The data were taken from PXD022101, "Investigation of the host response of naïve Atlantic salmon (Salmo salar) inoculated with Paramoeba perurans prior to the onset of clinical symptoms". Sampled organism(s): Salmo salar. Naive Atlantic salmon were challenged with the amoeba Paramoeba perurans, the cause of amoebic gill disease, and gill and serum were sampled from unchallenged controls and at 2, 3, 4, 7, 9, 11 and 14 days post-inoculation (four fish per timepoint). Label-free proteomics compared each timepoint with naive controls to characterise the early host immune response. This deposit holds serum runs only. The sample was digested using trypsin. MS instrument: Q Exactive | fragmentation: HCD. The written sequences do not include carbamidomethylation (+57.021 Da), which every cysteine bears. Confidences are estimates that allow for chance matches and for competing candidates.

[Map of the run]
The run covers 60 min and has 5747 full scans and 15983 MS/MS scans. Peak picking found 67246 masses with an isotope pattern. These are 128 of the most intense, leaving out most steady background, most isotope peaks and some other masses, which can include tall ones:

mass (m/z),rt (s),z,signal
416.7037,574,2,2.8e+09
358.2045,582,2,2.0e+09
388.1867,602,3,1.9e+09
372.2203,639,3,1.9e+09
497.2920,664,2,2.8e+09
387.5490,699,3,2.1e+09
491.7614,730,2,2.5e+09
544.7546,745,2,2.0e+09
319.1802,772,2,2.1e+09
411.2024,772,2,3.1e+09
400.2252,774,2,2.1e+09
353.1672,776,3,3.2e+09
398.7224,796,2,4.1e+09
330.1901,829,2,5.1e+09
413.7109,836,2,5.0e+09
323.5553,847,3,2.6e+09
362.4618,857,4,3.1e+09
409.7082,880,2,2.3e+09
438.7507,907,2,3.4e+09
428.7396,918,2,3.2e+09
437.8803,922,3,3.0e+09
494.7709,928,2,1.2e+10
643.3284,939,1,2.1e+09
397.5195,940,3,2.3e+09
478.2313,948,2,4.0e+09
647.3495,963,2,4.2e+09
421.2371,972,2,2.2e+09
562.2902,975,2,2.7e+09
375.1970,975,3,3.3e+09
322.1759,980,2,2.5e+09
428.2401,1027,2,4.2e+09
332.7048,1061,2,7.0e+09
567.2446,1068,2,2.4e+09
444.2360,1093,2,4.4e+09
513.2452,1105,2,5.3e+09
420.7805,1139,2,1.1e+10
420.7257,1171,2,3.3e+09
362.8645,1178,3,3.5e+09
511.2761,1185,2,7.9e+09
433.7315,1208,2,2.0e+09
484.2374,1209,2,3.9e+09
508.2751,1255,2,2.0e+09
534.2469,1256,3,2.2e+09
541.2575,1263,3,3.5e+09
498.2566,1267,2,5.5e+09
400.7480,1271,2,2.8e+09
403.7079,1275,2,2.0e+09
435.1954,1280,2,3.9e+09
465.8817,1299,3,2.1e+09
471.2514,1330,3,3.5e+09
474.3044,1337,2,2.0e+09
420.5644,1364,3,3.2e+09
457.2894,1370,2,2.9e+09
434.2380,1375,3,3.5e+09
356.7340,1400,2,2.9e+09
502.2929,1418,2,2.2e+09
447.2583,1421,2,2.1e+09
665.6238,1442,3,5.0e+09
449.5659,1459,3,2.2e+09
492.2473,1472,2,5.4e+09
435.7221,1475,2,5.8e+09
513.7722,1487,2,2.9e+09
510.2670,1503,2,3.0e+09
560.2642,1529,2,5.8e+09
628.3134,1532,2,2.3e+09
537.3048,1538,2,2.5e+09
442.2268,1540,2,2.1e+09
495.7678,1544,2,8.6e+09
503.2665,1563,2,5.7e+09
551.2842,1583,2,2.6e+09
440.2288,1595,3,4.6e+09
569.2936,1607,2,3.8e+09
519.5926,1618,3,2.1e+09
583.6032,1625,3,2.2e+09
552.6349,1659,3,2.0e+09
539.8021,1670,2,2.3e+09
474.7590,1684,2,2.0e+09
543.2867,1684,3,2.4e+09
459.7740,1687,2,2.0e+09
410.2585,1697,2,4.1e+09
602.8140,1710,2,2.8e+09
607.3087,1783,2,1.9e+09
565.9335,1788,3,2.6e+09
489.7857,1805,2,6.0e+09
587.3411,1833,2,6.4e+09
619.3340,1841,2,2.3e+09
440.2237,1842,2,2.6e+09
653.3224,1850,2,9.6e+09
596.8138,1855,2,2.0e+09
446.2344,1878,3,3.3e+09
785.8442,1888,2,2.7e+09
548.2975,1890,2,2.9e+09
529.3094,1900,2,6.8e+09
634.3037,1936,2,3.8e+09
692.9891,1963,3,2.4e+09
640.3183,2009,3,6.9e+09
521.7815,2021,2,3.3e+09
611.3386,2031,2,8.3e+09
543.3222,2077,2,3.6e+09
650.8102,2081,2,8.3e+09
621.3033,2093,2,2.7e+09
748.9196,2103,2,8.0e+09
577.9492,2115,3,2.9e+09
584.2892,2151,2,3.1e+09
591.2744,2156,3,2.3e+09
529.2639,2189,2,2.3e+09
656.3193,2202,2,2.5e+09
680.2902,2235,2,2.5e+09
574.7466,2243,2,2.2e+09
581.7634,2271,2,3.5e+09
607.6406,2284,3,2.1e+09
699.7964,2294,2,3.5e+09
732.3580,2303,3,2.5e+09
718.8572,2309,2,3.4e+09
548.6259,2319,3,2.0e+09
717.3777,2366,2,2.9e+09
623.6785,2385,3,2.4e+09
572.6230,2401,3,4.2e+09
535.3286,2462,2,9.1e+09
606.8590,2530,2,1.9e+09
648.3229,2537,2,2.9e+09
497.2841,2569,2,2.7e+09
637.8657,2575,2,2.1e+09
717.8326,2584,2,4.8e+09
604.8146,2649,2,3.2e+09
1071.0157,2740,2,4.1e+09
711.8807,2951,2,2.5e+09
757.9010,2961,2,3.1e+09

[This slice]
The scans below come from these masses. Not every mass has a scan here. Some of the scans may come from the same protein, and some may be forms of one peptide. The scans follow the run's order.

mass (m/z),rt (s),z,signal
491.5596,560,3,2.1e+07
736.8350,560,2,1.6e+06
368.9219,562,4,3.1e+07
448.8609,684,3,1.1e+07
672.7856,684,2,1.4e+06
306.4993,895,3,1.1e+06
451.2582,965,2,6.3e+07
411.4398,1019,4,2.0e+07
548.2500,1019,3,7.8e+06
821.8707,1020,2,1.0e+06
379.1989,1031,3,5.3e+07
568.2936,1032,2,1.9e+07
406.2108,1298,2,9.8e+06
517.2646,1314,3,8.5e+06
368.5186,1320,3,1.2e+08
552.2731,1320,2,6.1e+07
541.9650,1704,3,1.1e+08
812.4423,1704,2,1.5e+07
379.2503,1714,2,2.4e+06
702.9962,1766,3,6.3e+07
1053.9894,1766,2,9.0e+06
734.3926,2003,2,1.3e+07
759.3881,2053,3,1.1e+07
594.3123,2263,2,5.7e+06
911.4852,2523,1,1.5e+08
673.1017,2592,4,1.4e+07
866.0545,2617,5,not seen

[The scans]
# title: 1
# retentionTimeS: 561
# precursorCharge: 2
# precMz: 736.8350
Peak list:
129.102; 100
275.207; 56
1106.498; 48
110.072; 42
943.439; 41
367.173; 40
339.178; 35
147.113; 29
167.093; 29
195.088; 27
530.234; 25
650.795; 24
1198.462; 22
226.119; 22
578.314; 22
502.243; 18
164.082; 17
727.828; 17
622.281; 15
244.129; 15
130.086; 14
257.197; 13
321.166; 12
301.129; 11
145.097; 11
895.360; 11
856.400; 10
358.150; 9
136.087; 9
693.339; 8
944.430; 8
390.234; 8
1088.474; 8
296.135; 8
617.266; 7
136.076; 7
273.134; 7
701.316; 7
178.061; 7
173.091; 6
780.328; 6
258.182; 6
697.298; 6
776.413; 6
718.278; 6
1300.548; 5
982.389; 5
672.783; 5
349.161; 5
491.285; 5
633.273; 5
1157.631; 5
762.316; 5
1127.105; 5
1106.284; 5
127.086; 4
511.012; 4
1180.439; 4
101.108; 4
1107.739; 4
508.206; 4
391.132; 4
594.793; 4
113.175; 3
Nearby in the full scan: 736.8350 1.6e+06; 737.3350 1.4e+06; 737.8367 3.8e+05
Candidates, best first:
  ATGHYSYDSTDKK (0.99)
From: Ependymin-2 (epd2, P28772)
What each peak is:
  101.108 imm. K
  110.072 imm. H
  129.102 y1-H2O
  130.086 y1-NH3
  136.076 imm. Y
  145.097 a2
  147.113 y1
  167.093 int. GH-CO
  173.091 b2
  195.088 int. GH
  244.129 int. DK
  257.197 y2-H2O
  258.182 y2-NH3
  273.134 int. HY-CO
  275.207 y2
  296.135 int. TGH
  301.129 int. HY
  339.178 a4
  349.161 b4-H2O
  358.150 int. GHY
  367.173 b4
  390.234 y3
  491.285 y4
  502.243 a5
  530.234 b5
  578.314 y5
  617.266 b6
  622.281 y10^2
  650.795 y11^2
  693.339 y6
  701.316 y12^2
  727.828 parent-H2O^2
  762.316 b7-H2O
  780.328 b7
  856.400 y7
  895.360 b8
  943.439 y8
  982.389 b9
  1106.498 y9
  1198.462 b11

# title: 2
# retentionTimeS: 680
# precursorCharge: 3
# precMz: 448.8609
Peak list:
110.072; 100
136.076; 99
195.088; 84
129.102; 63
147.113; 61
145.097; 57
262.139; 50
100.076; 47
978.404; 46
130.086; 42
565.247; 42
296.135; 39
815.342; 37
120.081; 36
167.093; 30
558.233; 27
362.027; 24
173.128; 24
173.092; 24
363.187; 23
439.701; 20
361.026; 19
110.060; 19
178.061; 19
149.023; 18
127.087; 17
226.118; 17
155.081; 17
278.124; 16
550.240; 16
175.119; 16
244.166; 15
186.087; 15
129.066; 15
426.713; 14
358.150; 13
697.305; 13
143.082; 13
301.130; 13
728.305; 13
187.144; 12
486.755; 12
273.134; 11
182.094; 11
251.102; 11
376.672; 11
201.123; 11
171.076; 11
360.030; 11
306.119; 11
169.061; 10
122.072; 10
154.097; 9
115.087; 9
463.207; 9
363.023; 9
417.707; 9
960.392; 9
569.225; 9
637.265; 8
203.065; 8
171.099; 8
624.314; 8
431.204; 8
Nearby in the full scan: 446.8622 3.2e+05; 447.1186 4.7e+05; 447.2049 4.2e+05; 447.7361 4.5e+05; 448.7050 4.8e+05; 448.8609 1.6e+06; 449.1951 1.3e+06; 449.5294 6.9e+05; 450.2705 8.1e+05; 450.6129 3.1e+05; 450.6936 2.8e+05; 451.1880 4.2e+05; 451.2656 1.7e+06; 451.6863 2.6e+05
Compared with scan 1, the neutral mass is about 128.09 Da lighter. The peaks in common include that scan's b2 and y1. Moved by the same mass: scan 1's y3 to 262.139 (y2 here), y4 to 363.187 (y3 here), y6 to 565.247 (y5 here), y7 to 728.305 (y6 here), y8 to 815.342 (y7 here).
Candidates, best first:
  ATGHYSYDSTDK (0.99)
From: Ependymin-2 (epd2, P28772)
What each peak is:
  110.072 imm. H
  129.102 y1-H2O
  130.086 y1-NH3
  136.076 imm. Y
  145.097 a2
  147.113 y1
  155.081 b2-H2O
  167.093 int. GH-CO
  173.092 b2
  195.088 int. GH
  203.065 int. DS
  251.102 int. YS
  262.139 y2
  273.134 int. HY-CO
  278.124 int. TGH-H2O
  296.135 int. TGH
  301.130 int. HY
  358.150 int. GHY
  363.187 y3
  558.233 y9^2
  565.247 y5
  637.265 y11^2
  728.305 y6
  815.342 y7
  960.392 y8-H2O
  978.404 y8

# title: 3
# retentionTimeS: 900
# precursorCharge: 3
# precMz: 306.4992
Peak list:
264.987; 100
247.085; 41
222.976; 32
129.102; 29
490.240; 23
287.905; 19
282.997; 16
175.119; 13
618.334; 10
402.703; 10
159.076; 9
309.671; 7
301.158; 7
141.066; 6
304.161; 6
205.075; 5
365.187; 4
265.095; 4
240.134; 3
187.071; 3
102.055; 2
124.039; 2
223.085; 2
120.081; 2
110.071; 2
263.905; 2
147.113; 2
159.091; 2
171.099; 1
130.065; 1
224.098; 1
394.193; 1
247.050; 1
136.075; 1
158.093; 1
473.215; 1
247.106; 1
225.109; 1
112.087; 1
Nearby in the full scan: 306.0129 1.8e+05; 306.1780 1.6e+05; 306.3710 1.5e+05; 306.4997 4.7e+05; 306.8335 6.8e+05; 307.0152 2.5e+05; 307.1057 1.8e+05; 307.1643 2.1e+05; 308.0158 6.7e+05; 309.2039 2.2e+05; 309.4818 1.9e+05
Candidates, best first:
  IGEKWER (0.99)
From: Fibronectin (LOC100380696, A0ABM3D8R4)
What each peak is:
  102.055 imm. E
  112.087 imm. R-NH3
  158.093 y1-NH3
  159.091 imm. W
  175.119 y1
  301.158 y4-NH3^2
  304.161 y2
  309.671 y4^2
  365.187 y5-H2O^2
  394.193 y6-NH3^2
  402.703 y6^2
  473.215 y3-NH3
  490.240 y3
  618.334 y4

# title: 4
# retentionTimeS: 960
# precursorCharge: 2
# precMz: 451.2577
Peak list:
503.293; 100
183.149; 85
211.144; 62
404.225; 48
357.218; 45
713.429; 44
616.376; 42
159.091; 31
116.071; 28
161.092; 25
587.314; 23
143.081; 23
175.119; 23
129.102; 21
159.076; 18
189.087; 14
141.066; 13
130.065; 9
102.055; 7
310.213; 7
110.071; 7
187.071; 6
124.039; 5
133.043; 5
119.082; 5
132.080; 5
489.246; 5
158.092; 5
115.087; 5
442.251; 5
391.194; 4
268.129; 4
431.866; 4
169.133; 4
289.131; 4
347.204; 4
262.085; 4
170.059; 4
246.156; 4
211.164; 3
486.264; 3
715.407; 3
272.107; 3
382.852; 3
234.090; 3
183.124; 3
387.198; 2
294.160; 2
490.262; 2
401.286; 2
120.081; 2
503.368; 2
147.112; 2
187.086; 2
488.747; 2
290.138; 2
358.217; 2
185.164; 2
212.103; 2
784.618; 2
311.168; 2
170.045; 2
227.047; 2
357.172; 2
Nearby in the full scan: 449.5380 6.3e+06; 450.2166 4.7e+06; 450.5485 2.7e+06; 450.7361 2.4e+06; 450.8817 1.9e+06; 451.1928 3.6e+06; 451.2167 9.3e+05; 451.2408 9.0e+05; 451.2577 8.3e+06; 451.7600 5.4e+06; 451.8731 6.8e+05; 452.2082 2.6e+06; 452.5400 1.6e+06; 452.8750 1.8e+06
Candidates, best first:
  STPLVGTAR (0.99)
From: Fibronectin (LOC100380696, A0ABM3D8R4)
What each peak is:
  141.066 int. GT-H2O
  158.092 y1-NH3
  159.076 int. GT
  161.092 a2
  175.119 y1
  183.149 int. PL-CO
  189.087 b2
  211.144 int. PL
  246.156 y2
  268.129 b3-H2O
  310.213 int. PLV
  347.204 y3
  357.218 y7^2
  387.198 y4-NH3
  404.225 y4
  442.251 parent-H2O^2
  486.264 y5-NH3
  503.293 y5
  616.376 y6
  713.429 y7
Likely interfering peptide: GEWTCKPVSER/3 at m/z 450.21, with b2 187.071, y3 391.194, y4 490.262, y5 587.314, y6 715.407

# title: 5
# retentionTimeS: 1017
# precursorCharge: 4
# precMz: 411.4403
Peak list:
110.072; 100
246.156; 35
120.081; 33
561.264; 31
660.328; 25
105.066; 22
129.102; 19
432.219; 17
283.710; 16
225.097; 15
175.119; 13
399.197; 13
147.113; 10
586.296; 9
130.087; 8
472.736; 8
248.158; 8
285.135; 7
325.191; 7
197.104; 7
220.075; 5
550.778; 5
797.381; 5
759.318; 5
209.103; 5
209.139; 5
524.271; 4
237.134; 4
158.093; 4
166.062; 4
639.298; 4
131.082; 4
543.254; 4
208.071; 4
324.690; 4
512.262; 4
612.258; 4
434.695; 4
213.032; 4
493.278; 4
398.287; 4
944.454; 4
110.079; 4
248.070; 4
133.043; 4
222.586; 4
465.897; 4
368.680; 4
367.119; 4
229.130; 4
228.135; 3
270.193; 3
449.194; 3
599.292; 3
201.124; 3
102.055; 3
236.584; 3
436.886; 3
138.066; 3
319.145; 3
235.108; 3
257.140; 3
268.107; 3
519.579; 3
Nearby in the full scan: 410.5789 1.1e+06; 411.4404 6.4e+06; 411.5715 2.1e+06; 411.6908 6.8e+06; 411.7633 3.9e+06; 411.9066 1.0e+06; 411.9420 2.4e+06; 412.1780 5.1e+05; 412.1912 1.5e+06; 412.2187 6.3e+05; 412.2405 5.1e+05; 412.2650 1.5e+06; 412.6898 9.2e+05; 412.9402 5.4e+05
Candidates, best first:
  SCSHAGVFHVEGEAR (0.99)
From: CD44 antigen (LOC106561308, A0A1S3KPF0)
What each peak is:
  102.055 imm. E
  110.072 imm. H
  120.081 imm. F
  133.043 imm. C(cam)
  158.093 y1-NH3
  175.119 y1
  197.104 int. SH-CO
  209.103 int. HA
  209.139 int. HV-CO
  220.075 a2
  225.097 int. SH
  228.135 int. AGV
  229.130 y2-NH3
  236.584 b4^2
  237.134 int. HV
  246.156 y2
  248.070 b2
  257.140 int. FH-CO
  285.135 int. FH
  399.197 y7^2
  432.219 y4
  436.886 y12^3
  465.897 y13^3
  472.736 y8^2
  543.254 y5-H2O
  550.778 y10^2
  561.264 y5
  586.296 y11^2
  660.328 y6
  797.381 y7
  944.454 y8

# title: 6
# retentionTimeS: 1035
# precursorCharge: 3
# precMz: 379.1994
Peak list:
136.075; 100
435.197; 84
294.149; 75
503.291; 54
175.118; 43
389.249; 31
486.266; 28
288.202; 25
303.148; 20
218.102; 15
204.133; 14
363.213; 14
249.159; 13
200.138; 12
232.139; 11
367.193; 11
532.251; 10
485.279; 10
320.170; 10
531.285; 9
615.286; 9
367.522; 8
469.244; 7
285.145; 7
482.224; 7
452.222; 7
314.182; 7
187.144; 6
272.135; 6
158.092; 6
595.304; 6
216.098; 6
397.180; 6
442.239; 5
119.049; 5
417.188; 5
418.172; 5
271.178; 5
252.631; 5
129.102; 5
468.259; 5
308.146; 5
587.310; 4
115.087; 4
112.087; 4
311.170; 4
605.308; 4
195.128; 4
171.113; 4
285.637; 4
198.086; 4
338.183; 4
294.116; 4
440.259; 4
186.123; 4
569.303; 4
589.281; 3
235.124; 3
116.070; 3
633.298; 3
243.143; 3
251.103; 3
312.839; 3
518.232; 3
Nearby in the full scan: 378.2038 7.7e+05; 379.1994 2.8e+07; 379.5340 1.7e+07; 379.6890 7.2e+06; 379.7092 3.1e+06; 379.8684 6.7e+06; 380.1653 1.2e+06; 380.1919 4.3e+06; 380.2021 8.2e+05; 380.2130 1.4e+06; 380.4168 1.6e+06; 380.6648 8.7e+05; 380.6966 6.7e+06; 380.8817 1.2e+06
Candidates, best first:
  YRDPTNTLR (0.99)
From: Fibronectin (LOC100380696, A0ABM3D8R4)
What each peak is:
  112.087 imm. R-NH3
  136.075 imm. Y
  158.092 y1-NH3
  175.118 y1
  186.123 y3-H2O^2
  195.128 y3^2
  198.086 int. TN-H2O
  216.098 int. TN
  218.102 b3^2
  243.143 y4-H2O^2
  271.178 y2-NH3
  272.135 int. RD
  288.202 y2
  308.146 b5-H2O^2
  320.170 b2
  389.249 y3
  417.188 b3-H2O
  418.172 b3-NH3
  435.197 b3
  485.279 y4-H2O
  486.266 y4-NH3
  503.291 y4
  532.251 b4
  587.310 y5-NH3
  615.286 b5-H2O
  633.298 b5

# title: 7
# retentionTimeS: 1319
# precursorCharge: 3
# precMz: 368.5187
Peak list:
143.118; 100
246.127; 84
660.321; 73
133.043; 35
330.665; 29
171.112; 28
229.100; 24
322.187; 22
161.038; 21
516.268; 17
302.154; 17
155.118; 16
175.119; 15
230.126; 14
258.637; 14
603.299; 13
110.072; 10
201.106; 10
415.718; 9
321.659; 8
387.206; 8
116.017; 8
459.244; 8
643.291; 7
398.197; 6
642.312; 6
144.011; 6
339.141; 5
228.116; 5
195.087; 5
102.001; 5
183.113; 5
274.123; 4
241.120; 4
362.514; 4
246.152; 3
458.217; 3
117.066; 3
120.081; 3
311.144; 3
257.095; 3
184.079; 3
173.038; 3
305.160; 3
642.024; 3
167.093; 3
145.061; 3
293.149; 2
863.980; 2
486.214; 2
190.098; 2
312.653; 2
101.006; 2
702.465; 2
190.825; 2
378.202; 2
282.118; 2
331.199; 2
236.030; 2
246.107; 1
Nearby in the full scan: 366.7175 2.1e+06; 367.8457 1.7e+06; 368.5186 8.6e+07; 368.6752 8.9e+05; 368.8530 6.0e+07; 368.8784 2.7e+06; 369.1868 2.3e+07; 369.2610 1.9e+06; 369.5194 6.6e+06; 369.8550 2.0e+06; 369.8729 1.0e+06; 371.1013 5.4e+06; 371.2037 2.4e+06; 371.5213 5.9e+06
Candidates, best first:
  CLGLGSGHFR (0.99)
From: Fibronectin (LOC100380696, A0ABM3D8R4)
What each peak is:
  110.072 imm. H
  117.066 int. GS-CO
  120.081 imm. F
  133.043 a1
  143.118 int. LG-CO
  145.061 int. GS
  167.093 int. GH-CO
  171.112 int. LG
  175.119 y1
  195.087 int. GH
  230.126 y3^2
  246.127 a2
  258.637 y4^2
  274.123 b2
  282.118 int. SGH
  293.149 y5-H2O^2
  302.154 y5^2
  305.160 y2-NH3
  321.659 y6-H2O^2
  322.187 y2
  330.665 y6^2
  339.141 int. GSGH
  362.514 parent-H2O^3
  378.202 y7-H2O^2
  387.206 y7^2
  415.718 y8^2
  459.244 y3
  516.268 y4
  603.299 y5
  642.312 y6-H2O
  643.291 y6-NH3
  660.321 y6

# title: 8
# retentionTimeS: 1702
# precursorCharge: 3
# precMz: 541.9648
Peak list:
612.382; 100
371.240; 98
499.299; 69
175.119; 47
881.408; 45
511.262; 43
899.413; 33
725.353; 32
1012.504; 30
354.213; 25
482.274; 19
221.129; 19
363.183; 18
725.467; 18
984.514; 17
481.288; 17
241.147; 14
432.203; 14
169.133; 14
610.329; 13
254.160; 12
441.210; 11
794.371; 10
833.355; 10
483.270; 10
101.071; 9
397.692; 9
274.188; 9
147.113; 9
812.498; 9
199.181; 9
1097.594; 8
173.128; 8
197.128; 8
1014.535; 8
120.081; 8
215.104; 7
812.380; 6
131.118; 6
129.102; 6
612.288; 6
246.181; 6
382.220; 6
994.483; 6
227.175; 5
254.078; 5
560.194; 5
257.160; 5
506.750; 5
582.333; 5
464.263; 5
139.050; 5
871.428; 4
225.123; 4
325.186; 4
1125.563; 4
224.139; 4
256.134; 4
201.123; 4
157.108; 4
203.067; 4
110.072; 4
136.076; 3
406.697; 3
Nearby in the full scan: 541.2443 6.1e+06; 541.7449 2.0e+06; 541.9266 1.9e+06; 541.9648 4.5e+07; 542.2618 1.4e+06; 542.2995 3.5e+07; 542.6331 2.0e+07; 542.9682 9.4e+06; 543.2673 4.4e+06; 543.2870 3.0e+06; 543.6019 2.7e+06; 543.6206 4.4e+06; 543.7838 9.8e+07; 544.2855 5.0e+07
Candidates, best first:
  RPGAEVDSSLLQPVR (0.99)
From: Fibronectin (LOC100380696, A0ABM3D8R4)
What each peak is:
  101.071 imm. Q
  157.108 y1-H2O
  169.133 int. PV-CO
  173.128 int. SL-CO
  175.119 y1
  197.128 int. PV
  199.181 int. LL-CO
  201.123 int. SL
  203.067 int. DS
  215.104 int. VD
  227.175 int. LL
  254.160 b2
  256.134 b5^2
  257.160 y2-NH3
  274.188 y2
  325.186 int. QPV
  354.213 y3-NH3
  363.183 b7^2
  371.240 y3
  382.220 b4
  397.692 b8-H2O^2
  406.697 b8^2
  441.210 b9-H2O^2
  481.288 y4-H2O
  482.274 y4-NH3
  483.270 a5
  499.299 y4
  506.750 b10^2
  511.262 b5
  582.333 a6
  610.329 b6
  612.382 y5
  725.353 b7
  725.467 y6
  794.371 b8-H2O
  812.380 b8
  812.498 y7
  871.428 a9
  881.408 b9-H2O
  899.413 b9
  984.514 a10
  994.483 b10-H2O
  1012.504 b10

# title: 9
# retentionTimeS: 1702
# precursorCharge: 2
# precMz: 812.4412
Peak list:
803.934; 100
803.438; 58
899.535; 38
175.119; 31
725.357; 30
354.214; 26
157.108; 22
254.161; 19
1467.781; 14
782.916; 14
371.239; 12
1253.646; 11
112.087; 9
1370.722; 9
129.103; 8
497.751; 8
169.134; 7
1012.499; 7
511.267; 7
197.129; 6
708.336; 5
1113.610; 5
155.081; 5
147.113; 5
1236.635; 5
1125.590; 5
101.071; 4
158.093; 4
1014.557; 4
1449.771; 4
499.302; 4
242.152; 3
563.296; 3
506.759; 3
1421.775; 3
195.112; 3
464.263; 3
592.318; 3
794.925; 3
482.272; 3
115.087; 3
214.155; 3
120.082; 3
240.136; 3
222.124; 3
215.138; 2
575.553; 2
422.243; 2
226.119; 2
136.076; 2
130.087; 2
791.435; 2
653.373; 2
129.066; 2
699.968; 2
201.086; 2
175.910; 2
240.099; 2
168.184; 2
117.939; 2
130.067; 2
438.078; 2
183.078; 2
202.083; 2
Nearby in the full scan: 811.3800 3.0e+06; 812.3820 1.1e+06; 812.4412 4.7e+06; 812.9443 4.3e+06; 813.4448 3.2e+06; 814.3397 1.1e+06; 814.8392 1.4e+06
Same neutral mass as scan 8, in a different charge state and at about the same time. The peaks in common include scan 8's b2, b5, b7, b10, b10^2, y1, y3 and y4.
Candidates, best first:
  RPGAEVDSSLLQPVR (0.99)
From: Fibronectin (LOC100380696, A0ABM3D8R4)
What each peak is:
  101.071 imm. Q
  112.087 imm. R-NH3
  129.066 int. GA
  155.081 int. PG
  157.108 y1-H2O
  158.093 y1-NH3
  169.134 int. PV-CO
  175.119 y1
  183.078 int. AE-H2O
  197.129 int. PV
  201.086 int. AE
  214.155 int. LQ-CO
  226.119 int. QP
  242.152 int. LQ
  254.161 b2
  354.214 y3-NH3
  371.239 y3
  482.272 y4-NH3
  497.751 b10-H2O^2
  499.302 y4
  506.759 b10^2
  511.267 b5
  563.296 b11^2
  592.318 b6-H2O
  708.336 b7-NH3
  725.357 b7
  803.438 parent-H2O^2
  803.934 parent-NH3^2
  899.535 y8
  1012.499 b10
  1014.557 y9
  1113.610 y10
  1125.590 b11
  1236.635 b12-NH3
  1253.646 b12
  1370.722 y13
  1421.775 a14
  1449.771 b14
  1467.781 y14

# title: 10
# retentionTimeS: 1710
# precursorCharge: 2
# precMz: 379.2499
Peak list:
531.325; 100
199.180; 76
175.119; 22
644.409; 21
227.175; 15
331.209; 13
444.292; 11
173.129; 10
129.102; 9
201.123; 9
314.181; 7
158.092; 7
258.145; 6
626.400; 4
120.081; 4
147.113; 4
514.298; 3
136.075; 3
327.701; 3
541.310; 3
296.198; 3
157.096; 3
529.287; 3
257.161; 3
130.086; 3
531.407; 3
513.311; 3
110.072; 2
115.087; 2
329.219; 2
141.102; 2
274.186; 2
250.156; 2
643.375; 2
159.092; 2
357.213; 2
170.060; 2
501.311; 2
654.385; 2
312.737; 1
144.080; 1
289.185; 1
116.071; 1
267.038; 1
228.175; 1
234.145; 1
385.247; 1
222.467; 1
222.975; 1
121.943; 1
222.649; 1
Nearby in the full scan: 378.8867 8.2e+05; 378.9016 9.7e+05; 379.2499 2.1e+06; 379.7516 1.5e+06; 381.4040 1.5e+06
Candidates, best first:
  LLSLGVR (0.99)
From: Carboxypeptidase (LOC106562245, A0A1S3KW11)
What each peak is:
  129.102 int. GV-CO
  157.096 int. GV
  158.092 y1-NH3
  173.129 int. LS-CO
  175.119 y1
  199.180 a2
  201.123 int. LS
  222.649 y4^2
  227.175 b2
  257.161 y2-NH3
  258.145 int. SLG
  274.186 y2
  296.198 b3-H2O
  314.181 y3-NH3
  331.209 y3
  357.213 int. SLGV
  444.292 y4
  513.311 y5-H2O
  514.298 y5-NH3
  531.325 y5
  626.400 y6-H2O
  644.409 y6

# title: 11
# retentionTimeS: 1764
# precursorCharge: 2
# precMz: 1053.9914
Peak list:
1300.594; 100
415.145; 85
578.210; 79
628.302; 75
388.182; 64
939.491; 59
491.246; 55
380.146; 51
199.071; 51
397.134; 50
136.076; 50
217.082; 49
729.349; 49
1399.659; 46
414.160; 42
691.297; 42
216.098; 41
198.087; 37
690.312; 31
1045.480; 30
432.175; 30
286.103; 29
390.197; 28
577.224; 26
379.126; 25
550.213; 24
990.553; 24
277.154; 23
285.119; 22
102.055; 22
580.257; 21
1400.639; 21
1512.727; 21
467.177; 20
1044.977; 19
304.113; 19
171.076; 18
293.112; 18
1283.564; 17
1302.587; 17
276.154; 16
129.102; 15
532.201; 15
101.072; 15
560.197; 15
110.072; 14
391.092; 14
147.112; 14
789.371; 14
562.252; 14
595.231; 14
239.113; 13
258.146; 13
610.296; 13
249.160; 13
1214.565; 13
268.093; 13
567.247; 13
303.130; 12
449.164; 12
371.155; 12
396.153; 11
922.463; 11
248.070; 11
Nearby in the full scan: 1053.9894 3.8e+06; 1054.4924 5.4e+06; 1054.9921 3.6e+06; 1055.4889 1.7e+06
Candidates, best first:
  QSSEYLVSCNPLTHTNEK (0.99)
From: Fibronectin (LOC100380696, A0ABM3D8R4)
What each peak is:
  101.072 a1
  102.055 imm. E
  110.072 imm. H
  129.102 y1-H2O
  136.076 imm. Y
  147.112 y1
  198.087 b2-H2O
  199.071 b2-NH3
  216.098 b2
  217.082 int. SE
  239.113 int. TH
  248.070 int. SC
  249.160 int. YL-CO
  258.146 y2-H2O
  276.154 y2
  277.154 int. YL
  285.119 b3-H2O
  286.103 b3-NH3
  293.112 int. EY
  303.130 b3
  304.113 int. SSE
  380.146 int. SEY
  390.197 y3
  414.160 b4-H2O
  415.145 b4-NH3
  432.175 b4
  467.177 int. SSEY
  491.246 y4
  577.224 b5-H2O
  578.210 b5-NH3
  595.231 b5
  610.296 y5-H2O
  628.302 y5
  690.312 b6-H2O
  691.297 b6-NH3
  729.349 y6
  789.371 b7-H2O
  922.463 y8-NH3
  939.491 y8
  1044.977 parent-H2O^2
  1045.480 parent-NH3^2
  1283.564 y11-NH3
  1300.594 y11
  1399.659 y12
  1512.727 y13

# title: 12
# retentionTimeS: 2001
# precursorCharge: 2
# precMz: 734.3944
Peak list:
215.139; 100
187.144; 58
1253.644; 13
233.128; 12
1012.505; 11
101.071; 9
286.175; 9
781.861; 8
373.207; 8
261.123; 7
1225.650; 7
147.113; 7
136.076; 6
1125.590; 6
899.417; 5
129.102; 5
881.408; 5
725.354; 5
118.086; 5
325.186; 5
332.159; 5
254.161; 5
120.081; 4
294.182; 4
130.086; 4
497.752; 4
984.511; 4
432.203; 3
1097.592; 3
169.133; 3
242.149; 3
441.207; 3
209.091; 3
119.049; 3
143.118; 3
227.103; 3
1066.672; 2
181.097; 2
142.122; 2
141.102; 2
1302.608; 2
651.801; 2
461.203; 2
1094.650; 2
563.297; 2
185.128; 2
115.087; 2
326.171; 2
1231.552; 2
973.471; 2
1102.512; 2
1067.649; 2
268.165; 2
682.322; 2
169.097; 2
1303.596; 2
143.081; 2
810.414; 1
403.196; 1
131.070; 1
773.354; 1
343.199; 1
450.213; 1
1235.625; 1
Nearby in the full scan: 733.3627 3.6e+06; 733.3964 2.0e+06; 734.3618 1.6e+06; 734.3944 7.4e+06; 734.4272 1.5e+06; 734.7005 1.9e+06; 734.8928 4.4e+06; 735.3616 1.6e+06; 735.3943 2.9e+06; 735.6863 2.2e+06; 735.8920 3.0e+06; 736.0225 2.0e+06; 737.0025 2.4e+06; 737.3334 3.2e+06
Compared with scan 9, this peptide measures about 156.09 Da lighter. The peaks in common include scan 9's b2, b7, b10, b11, b11^2 and b12. Moved by the same mass: that scan's y3 to 215.139 (y2 here), y4 to 343.199 (y3 here).
Candidates, best first:
  RPGAEVDSSLLQPV (0.99)
From: Fibronectin (LOC100380696, A0ABM3D8R4)
What each peak is:
  101.071 imm. Q
  118.086 y1
  215.139 y2
  242.149 int. LQ
  254.161 b2
  325.186 y3-H2O
  326.171 y3-NH3
  343.199 y3
  441.207 b9-H2O^2
  450.213 b9^2
  497.752 b10-H2O^2
  563.297 b11^2
  725.354 b7
  881.408 b9-H2O
  899.417 b9
  984.511 a10
  1012.505 b10
  1097.592 a11
  1125.590 b11
  1225.650 a12
  1235.625 b12-H2O
  1253.644 b12

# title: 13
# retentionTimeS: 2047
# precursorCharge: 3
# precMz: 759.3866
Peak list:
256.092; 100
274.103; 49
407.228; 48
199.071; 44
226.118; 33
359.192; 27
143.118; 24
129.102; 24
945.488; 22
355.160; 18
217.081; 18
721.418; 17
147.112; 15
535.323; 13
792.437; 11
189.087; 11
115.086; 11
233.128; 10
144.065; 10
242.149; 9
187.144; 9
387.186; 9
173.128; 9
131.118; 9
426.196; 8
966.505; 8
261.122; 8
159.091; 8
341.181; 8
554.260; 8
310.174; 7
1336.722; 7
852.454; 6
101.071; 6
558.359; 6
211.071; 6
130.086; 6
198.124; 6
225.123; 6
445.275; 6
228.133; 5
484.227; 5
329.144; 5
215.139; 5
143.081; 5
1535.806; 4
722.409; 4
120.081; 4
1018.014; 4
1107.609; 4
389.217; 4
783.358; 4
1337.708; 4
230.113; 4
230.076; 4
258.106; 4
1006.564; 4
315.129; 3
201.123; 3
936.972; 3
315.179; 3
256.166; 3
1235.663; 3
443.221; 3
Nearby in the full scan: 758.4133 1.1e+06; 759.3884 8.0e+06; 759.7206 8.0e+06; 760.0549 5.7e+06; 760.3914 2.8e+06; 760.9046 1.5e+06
Candidates, best first:
  DTGIPQEAQTQTTIAWKPYK (0.99)
From: Fibronectin (LOC100380696, A0ABM3D8R4)
What each peak is:
  101.071 imm. Q
  129.102 y1-H2O
  130.086 y1-NH3
  147.112 y1
  159.091 imm. W
  187.144 int. TI-CO
  189.087 a2
  198.124 int. PQ-CO
  199.071 b2-H2O
  215.139 int. TI
  217.081 b2
  226.118 int. PQ
  230.113 int. QT
  233.128 int. PY-CO
  256.092 b3-H2O
  258.106 int. QE
  261.122 int. PY
  274.103 b3
  310.174 y2
  315.179 int. WK
  329.144 int. QEA
  355.160 int. PQE
  359.192 a4
  387.186 b4
  389.217 y3-H2O
  407.228 y3
  426.196 int. PQEA
  535.323 y4
  792.437 y6
  936.972 y16-NH3^2
  945.488 y16^2
  1006.564 y8
  1107.609 y9
  1235.663 y10
  1336.722 y11
  1535.806 y13

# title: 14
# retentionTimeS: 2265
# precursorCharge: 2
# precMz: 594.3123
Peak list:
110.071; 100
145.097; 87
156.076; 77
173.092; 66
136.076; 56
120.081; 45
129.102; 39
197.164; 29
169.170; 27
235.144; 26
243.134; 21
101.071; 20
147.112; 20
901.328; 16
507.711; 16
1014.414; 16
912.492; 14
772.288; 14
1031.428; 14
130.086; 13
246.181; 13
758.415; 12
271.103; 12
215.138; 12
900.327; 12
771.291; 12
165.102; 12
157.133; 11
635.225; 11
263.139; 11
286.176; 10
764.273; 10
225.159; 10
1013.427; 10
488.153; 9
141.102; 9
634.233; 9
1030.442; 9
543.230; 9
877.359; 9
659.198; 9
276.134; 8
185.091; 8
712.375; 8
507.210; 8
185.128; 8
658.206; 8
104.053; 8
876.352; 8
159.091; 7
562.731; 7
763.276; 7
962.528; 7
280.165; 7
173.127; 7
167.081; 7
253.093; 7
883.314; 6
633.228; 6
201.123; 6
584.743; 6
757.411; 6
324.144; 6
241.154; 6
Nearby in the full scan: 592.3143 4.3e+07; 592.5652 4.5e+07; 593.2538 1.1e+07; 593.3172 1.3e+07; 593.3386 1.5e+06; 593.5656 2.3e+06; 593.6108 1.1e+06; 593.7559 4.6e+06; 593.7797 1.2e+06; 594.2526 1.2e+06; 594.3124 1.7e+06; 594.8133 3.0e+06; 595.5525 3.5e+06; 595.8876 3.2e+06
Candidates, best first:
  HWDTFQLLK (0.90)
From: Carboxypeptidase (LOC106562245, A0A1S3KW11)
What each peak is:
  101.071 imm. Q
  110.071 imm. H
  120.081 imm. F
  129.102 y1-H2O
  130.086 y1-NH3
  147.112 y1
  159.091 imm. W
  324.144 b2

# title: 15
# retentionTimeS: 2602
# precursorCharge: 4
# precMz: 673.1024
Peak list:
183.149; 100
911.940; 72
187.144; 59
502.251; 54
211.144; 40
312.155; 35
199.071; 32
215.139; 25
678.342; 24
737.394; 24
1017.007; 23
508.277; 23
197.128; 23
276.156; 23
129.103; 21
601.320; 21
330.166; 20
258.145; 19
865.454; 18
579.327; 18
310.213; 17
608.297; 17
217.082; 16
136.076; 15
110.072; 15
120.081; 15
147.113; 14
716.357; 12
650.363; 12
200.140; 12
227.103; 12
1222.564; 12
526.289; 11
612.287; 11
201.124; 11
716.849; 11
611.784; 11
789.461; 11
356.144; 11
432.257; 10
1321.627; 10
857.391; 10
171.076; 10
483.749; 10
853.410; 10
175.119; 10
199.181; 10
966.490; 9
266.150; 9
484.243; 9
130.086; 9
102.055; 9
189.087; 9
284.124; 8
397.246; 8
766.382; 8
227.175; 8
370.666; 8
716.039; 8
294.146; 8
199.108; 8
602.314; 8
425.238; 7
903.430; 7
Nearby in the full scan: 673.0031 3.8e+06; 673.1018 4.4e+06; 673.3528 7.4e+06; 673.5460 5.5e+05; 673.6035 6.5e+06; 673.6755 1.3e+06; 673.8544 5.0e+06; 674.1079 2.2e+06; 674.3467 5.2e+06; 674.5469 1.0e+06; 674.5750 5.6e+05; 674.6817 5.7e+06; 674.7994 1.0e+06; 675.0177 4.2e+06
Candidates, best first:
  ESLLTLPLPNRPGGYDHLDVPEEK (0.90)
From: Fibronectin (LOC100380696, A0ABM3D8R4)
What each peak is:
  102.055 a1
  110.072 imm. H
  129.103 y1-H2O
  130.086 y1-NH3
  136.076 imm. Y
  147.113 y1
  183.149 int. LP-CO
  187.144 int. LT-CO
  189.087 a2
  197.128 int. VP
  199.071 b2-H2O
  199.108 int. PE-CO
  199.181 int. LL-CO
  201.124 int. SL
  211.144 int. LP
  215.139 int. LT
  217.082 b2
  227.103 int. PE
  227.175 int. LL
  258.145 y2-H2O
  276.156 y2
  312.155 b3-H2O
  330.166 b3
  356.144 int. PEE
  425.238 b4-H2O
  483.749 y8^2
  484.243 y4-H2O
  502.251 y4
  526.289 b5-H2O
  601.320 y5
  608.297 y16^3
  678.342 y18^3
  716.039 y19^3
  903.430 y16-NH3^2
  911.940 y16^2
  966.490 y8
  1017.007 y18^2
Likely interfering peptide: GEPGESGSAGPLLQSAFSVAR/3 at m/z 673.01, with y1 175.119, b3 284.124, y4 432.257, y5 579.327, y6 650.363, y7 737.394, y8 865.454

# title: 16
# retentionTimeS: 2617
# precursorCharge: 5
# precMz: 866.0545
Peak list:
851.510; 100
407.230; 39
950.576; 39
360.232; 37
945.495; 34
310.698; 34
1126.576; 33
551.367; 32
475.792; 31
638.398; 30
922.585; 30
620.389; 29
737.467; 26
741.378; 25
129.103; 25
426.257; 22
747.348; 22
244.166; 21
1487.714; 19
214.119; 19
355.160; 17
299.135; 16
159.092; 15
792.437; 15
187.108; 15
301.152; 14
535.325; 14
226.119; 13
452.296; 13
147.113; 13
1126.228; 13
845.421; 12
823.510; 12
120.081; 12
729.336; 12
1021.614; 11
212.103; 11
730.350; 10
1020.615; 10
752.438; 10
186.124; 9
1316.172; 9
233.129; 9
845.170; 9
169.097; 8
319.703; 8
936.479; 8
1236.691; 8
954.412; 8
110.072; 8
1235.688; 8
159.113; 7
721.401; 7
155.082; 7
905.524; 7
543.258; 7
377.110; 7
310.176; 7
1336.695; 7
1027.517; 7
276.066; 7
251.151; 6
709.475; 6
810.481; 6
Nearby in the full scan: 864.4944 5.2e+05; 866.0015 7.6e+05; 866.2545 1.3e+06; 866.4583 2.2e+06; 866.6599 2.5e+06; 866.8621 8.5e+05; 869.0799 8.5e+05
Against scan 13, the neutral mass is about 2050.10 Da heavier. The peaks in common include that scan's y1, y2, y3, y4, y6, y10 and y16^2.
Candidates, best first:
  RVPVVSVNVPGGSPFGFPEKDTGIPQEAQTQTTIAWKPYK (0.90)
From: Fibronectin (LOC100380696, A0ABM3D8R4)
What each peak is:
  120.081 b2-NH3^2
  129.103 y1-H2O
  147.113 y1
  155.082 int. PG
  159.092 imm. W
  159.113 int. VS-CO
  169.097 int. VS-H2O
  186.124 int. VN-CO
  187.108 int. VS
  212.103 int. PGG
  214.119 int. VN
  226.119 int. PQ
  299.135 int. PGGS
  301.152 int. SVN
  310.176 y2
  310.698 b6-H2O^2
  319.703 b6^2
  355.160 int. PQE
  360.232 b7-H2O^2
  407.230 y3
  426.257 b8^2
  452.296 b4
  475.792 b9^2
  535.325 y4
  543.258 int. PGGSPF
  551.367 b5
  620.389 b6-H2O
  638.398 b6
  709.475 a7
  721.401 y5
  737.467 b7
  792.437 y6
  823.510 a8
  851.510 b8
  905.524 y7
  922.585 a9
  936.479 y16-H2O^2
  945.495 y16^2
  950.576 b9
  1126.228 y31^3
  1235.688 y10
  1236.691 y10 M+1

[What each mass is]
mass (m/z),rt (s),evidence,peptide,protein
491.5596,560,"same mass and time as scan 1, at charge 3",ATGHYSYDSTDKK,epd2
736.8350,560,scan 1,ATGHYSYDSTDKK,epd2
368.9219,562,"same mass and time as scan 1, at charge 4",ATGHYSYDSTDKK,epd2
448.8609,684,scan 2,ATGHYSYDSTDK,epd2
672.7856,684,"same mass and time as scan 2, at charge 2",ATGHYSYDSTDK,epd2
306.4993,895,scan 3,IGEKWER,Fibronectin (A0ABM3D8R4)
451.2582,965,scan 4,STPLVGTAR,Fibronectin (A0ABM3D8R4)
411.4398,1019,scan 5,SCSHAGVFHVEGEAR,CD44 antigen (A0A1S3KPF0)
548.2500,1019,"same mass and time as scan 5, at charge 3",SCSHAGVFHVEGEAR,CD44 antigen (A0A1S3KPF0)
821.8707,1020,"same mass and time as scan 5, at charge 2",SCSHAGVFHVEGEAR,CD44 antigen (A0A1S3KPF0)
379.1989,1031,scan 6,YRDPTNTLR,Fibronectin (A0ABM3D8R4)
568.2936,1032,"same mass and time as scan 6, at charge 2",YRDPTNTLR,Fibronectin (A0ABM3D8R4)
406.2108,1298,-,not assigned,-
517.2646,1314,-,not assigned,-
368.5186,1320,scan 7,CLGLGSGHFR,Fibronectin (A0ABM3D8R4)
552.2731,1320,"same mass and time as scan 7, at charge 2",CLGLGSGHFR,Fibronectin (A0ABM3D8R4)
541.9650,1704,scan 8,RPGAEVDSSLLQPVR,Fibronectin (A0ABM3D8R4)
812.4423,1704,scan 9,RPGAEVDSSLLQPVR,Fibronectin (A0ABM3D8R4)
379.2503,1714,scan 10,LLSLGVR,Carboxypeptidase (A0A1S3KW11)
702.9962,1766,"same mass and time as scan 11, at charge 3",QSSEYLVSCNPLTHTNEK,Fibronectin (A0ABM3D8R4)
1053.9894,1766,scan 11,QSSEYLVSCNPLTHTNEK,Fibronectin (A0ABM3D8R4)
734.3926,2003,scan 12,RPGAEVDSSLLQPV,Fibronectin (A0ABM3D8R4)
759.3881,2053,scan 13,DTGIPQEAQTQTTIAWKPYK,Fibronectin (A0ABM3D8R4)
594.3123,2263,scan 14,HWDTFQLLK,Carboxypeptidase (A0A1S3KW11)
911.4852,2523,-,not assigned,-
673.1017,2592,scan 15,ESLLTLPLPNRPGGYDHLDVPEEK,Fibronectin (A0ABM3D8R4)
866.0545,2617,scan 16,RVPVVSVNVPGGSPFGFPEKDTGIPQEAQTQTTIAWKPYK,Fibronectin (A0ABM3D8R4)

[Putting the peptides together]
- Scans 1 and 2: 2 peptides of Ependymin-2 (epd2, P28772). These scans cover residues 50-62 of its 221 residues.
- Scans 3, 4, 6, 7, 8, 9, 11, 12, 13, 15 and 16: 10 peptides of Fibronectin (LOC100380696, A0ABM3D8R4). These scans cover residues 2092-2100, 2104-2127, 2190-2247, 2338-2347, 2363-2369 and 2438-2461 of its 2492 residues.
- Scans 10 and 14: 2 peptides of Carboxypeptidase (LOC106562245, A0A1S3KW11). These scans cover residues 299-307 and 377-383 of its 467 residues.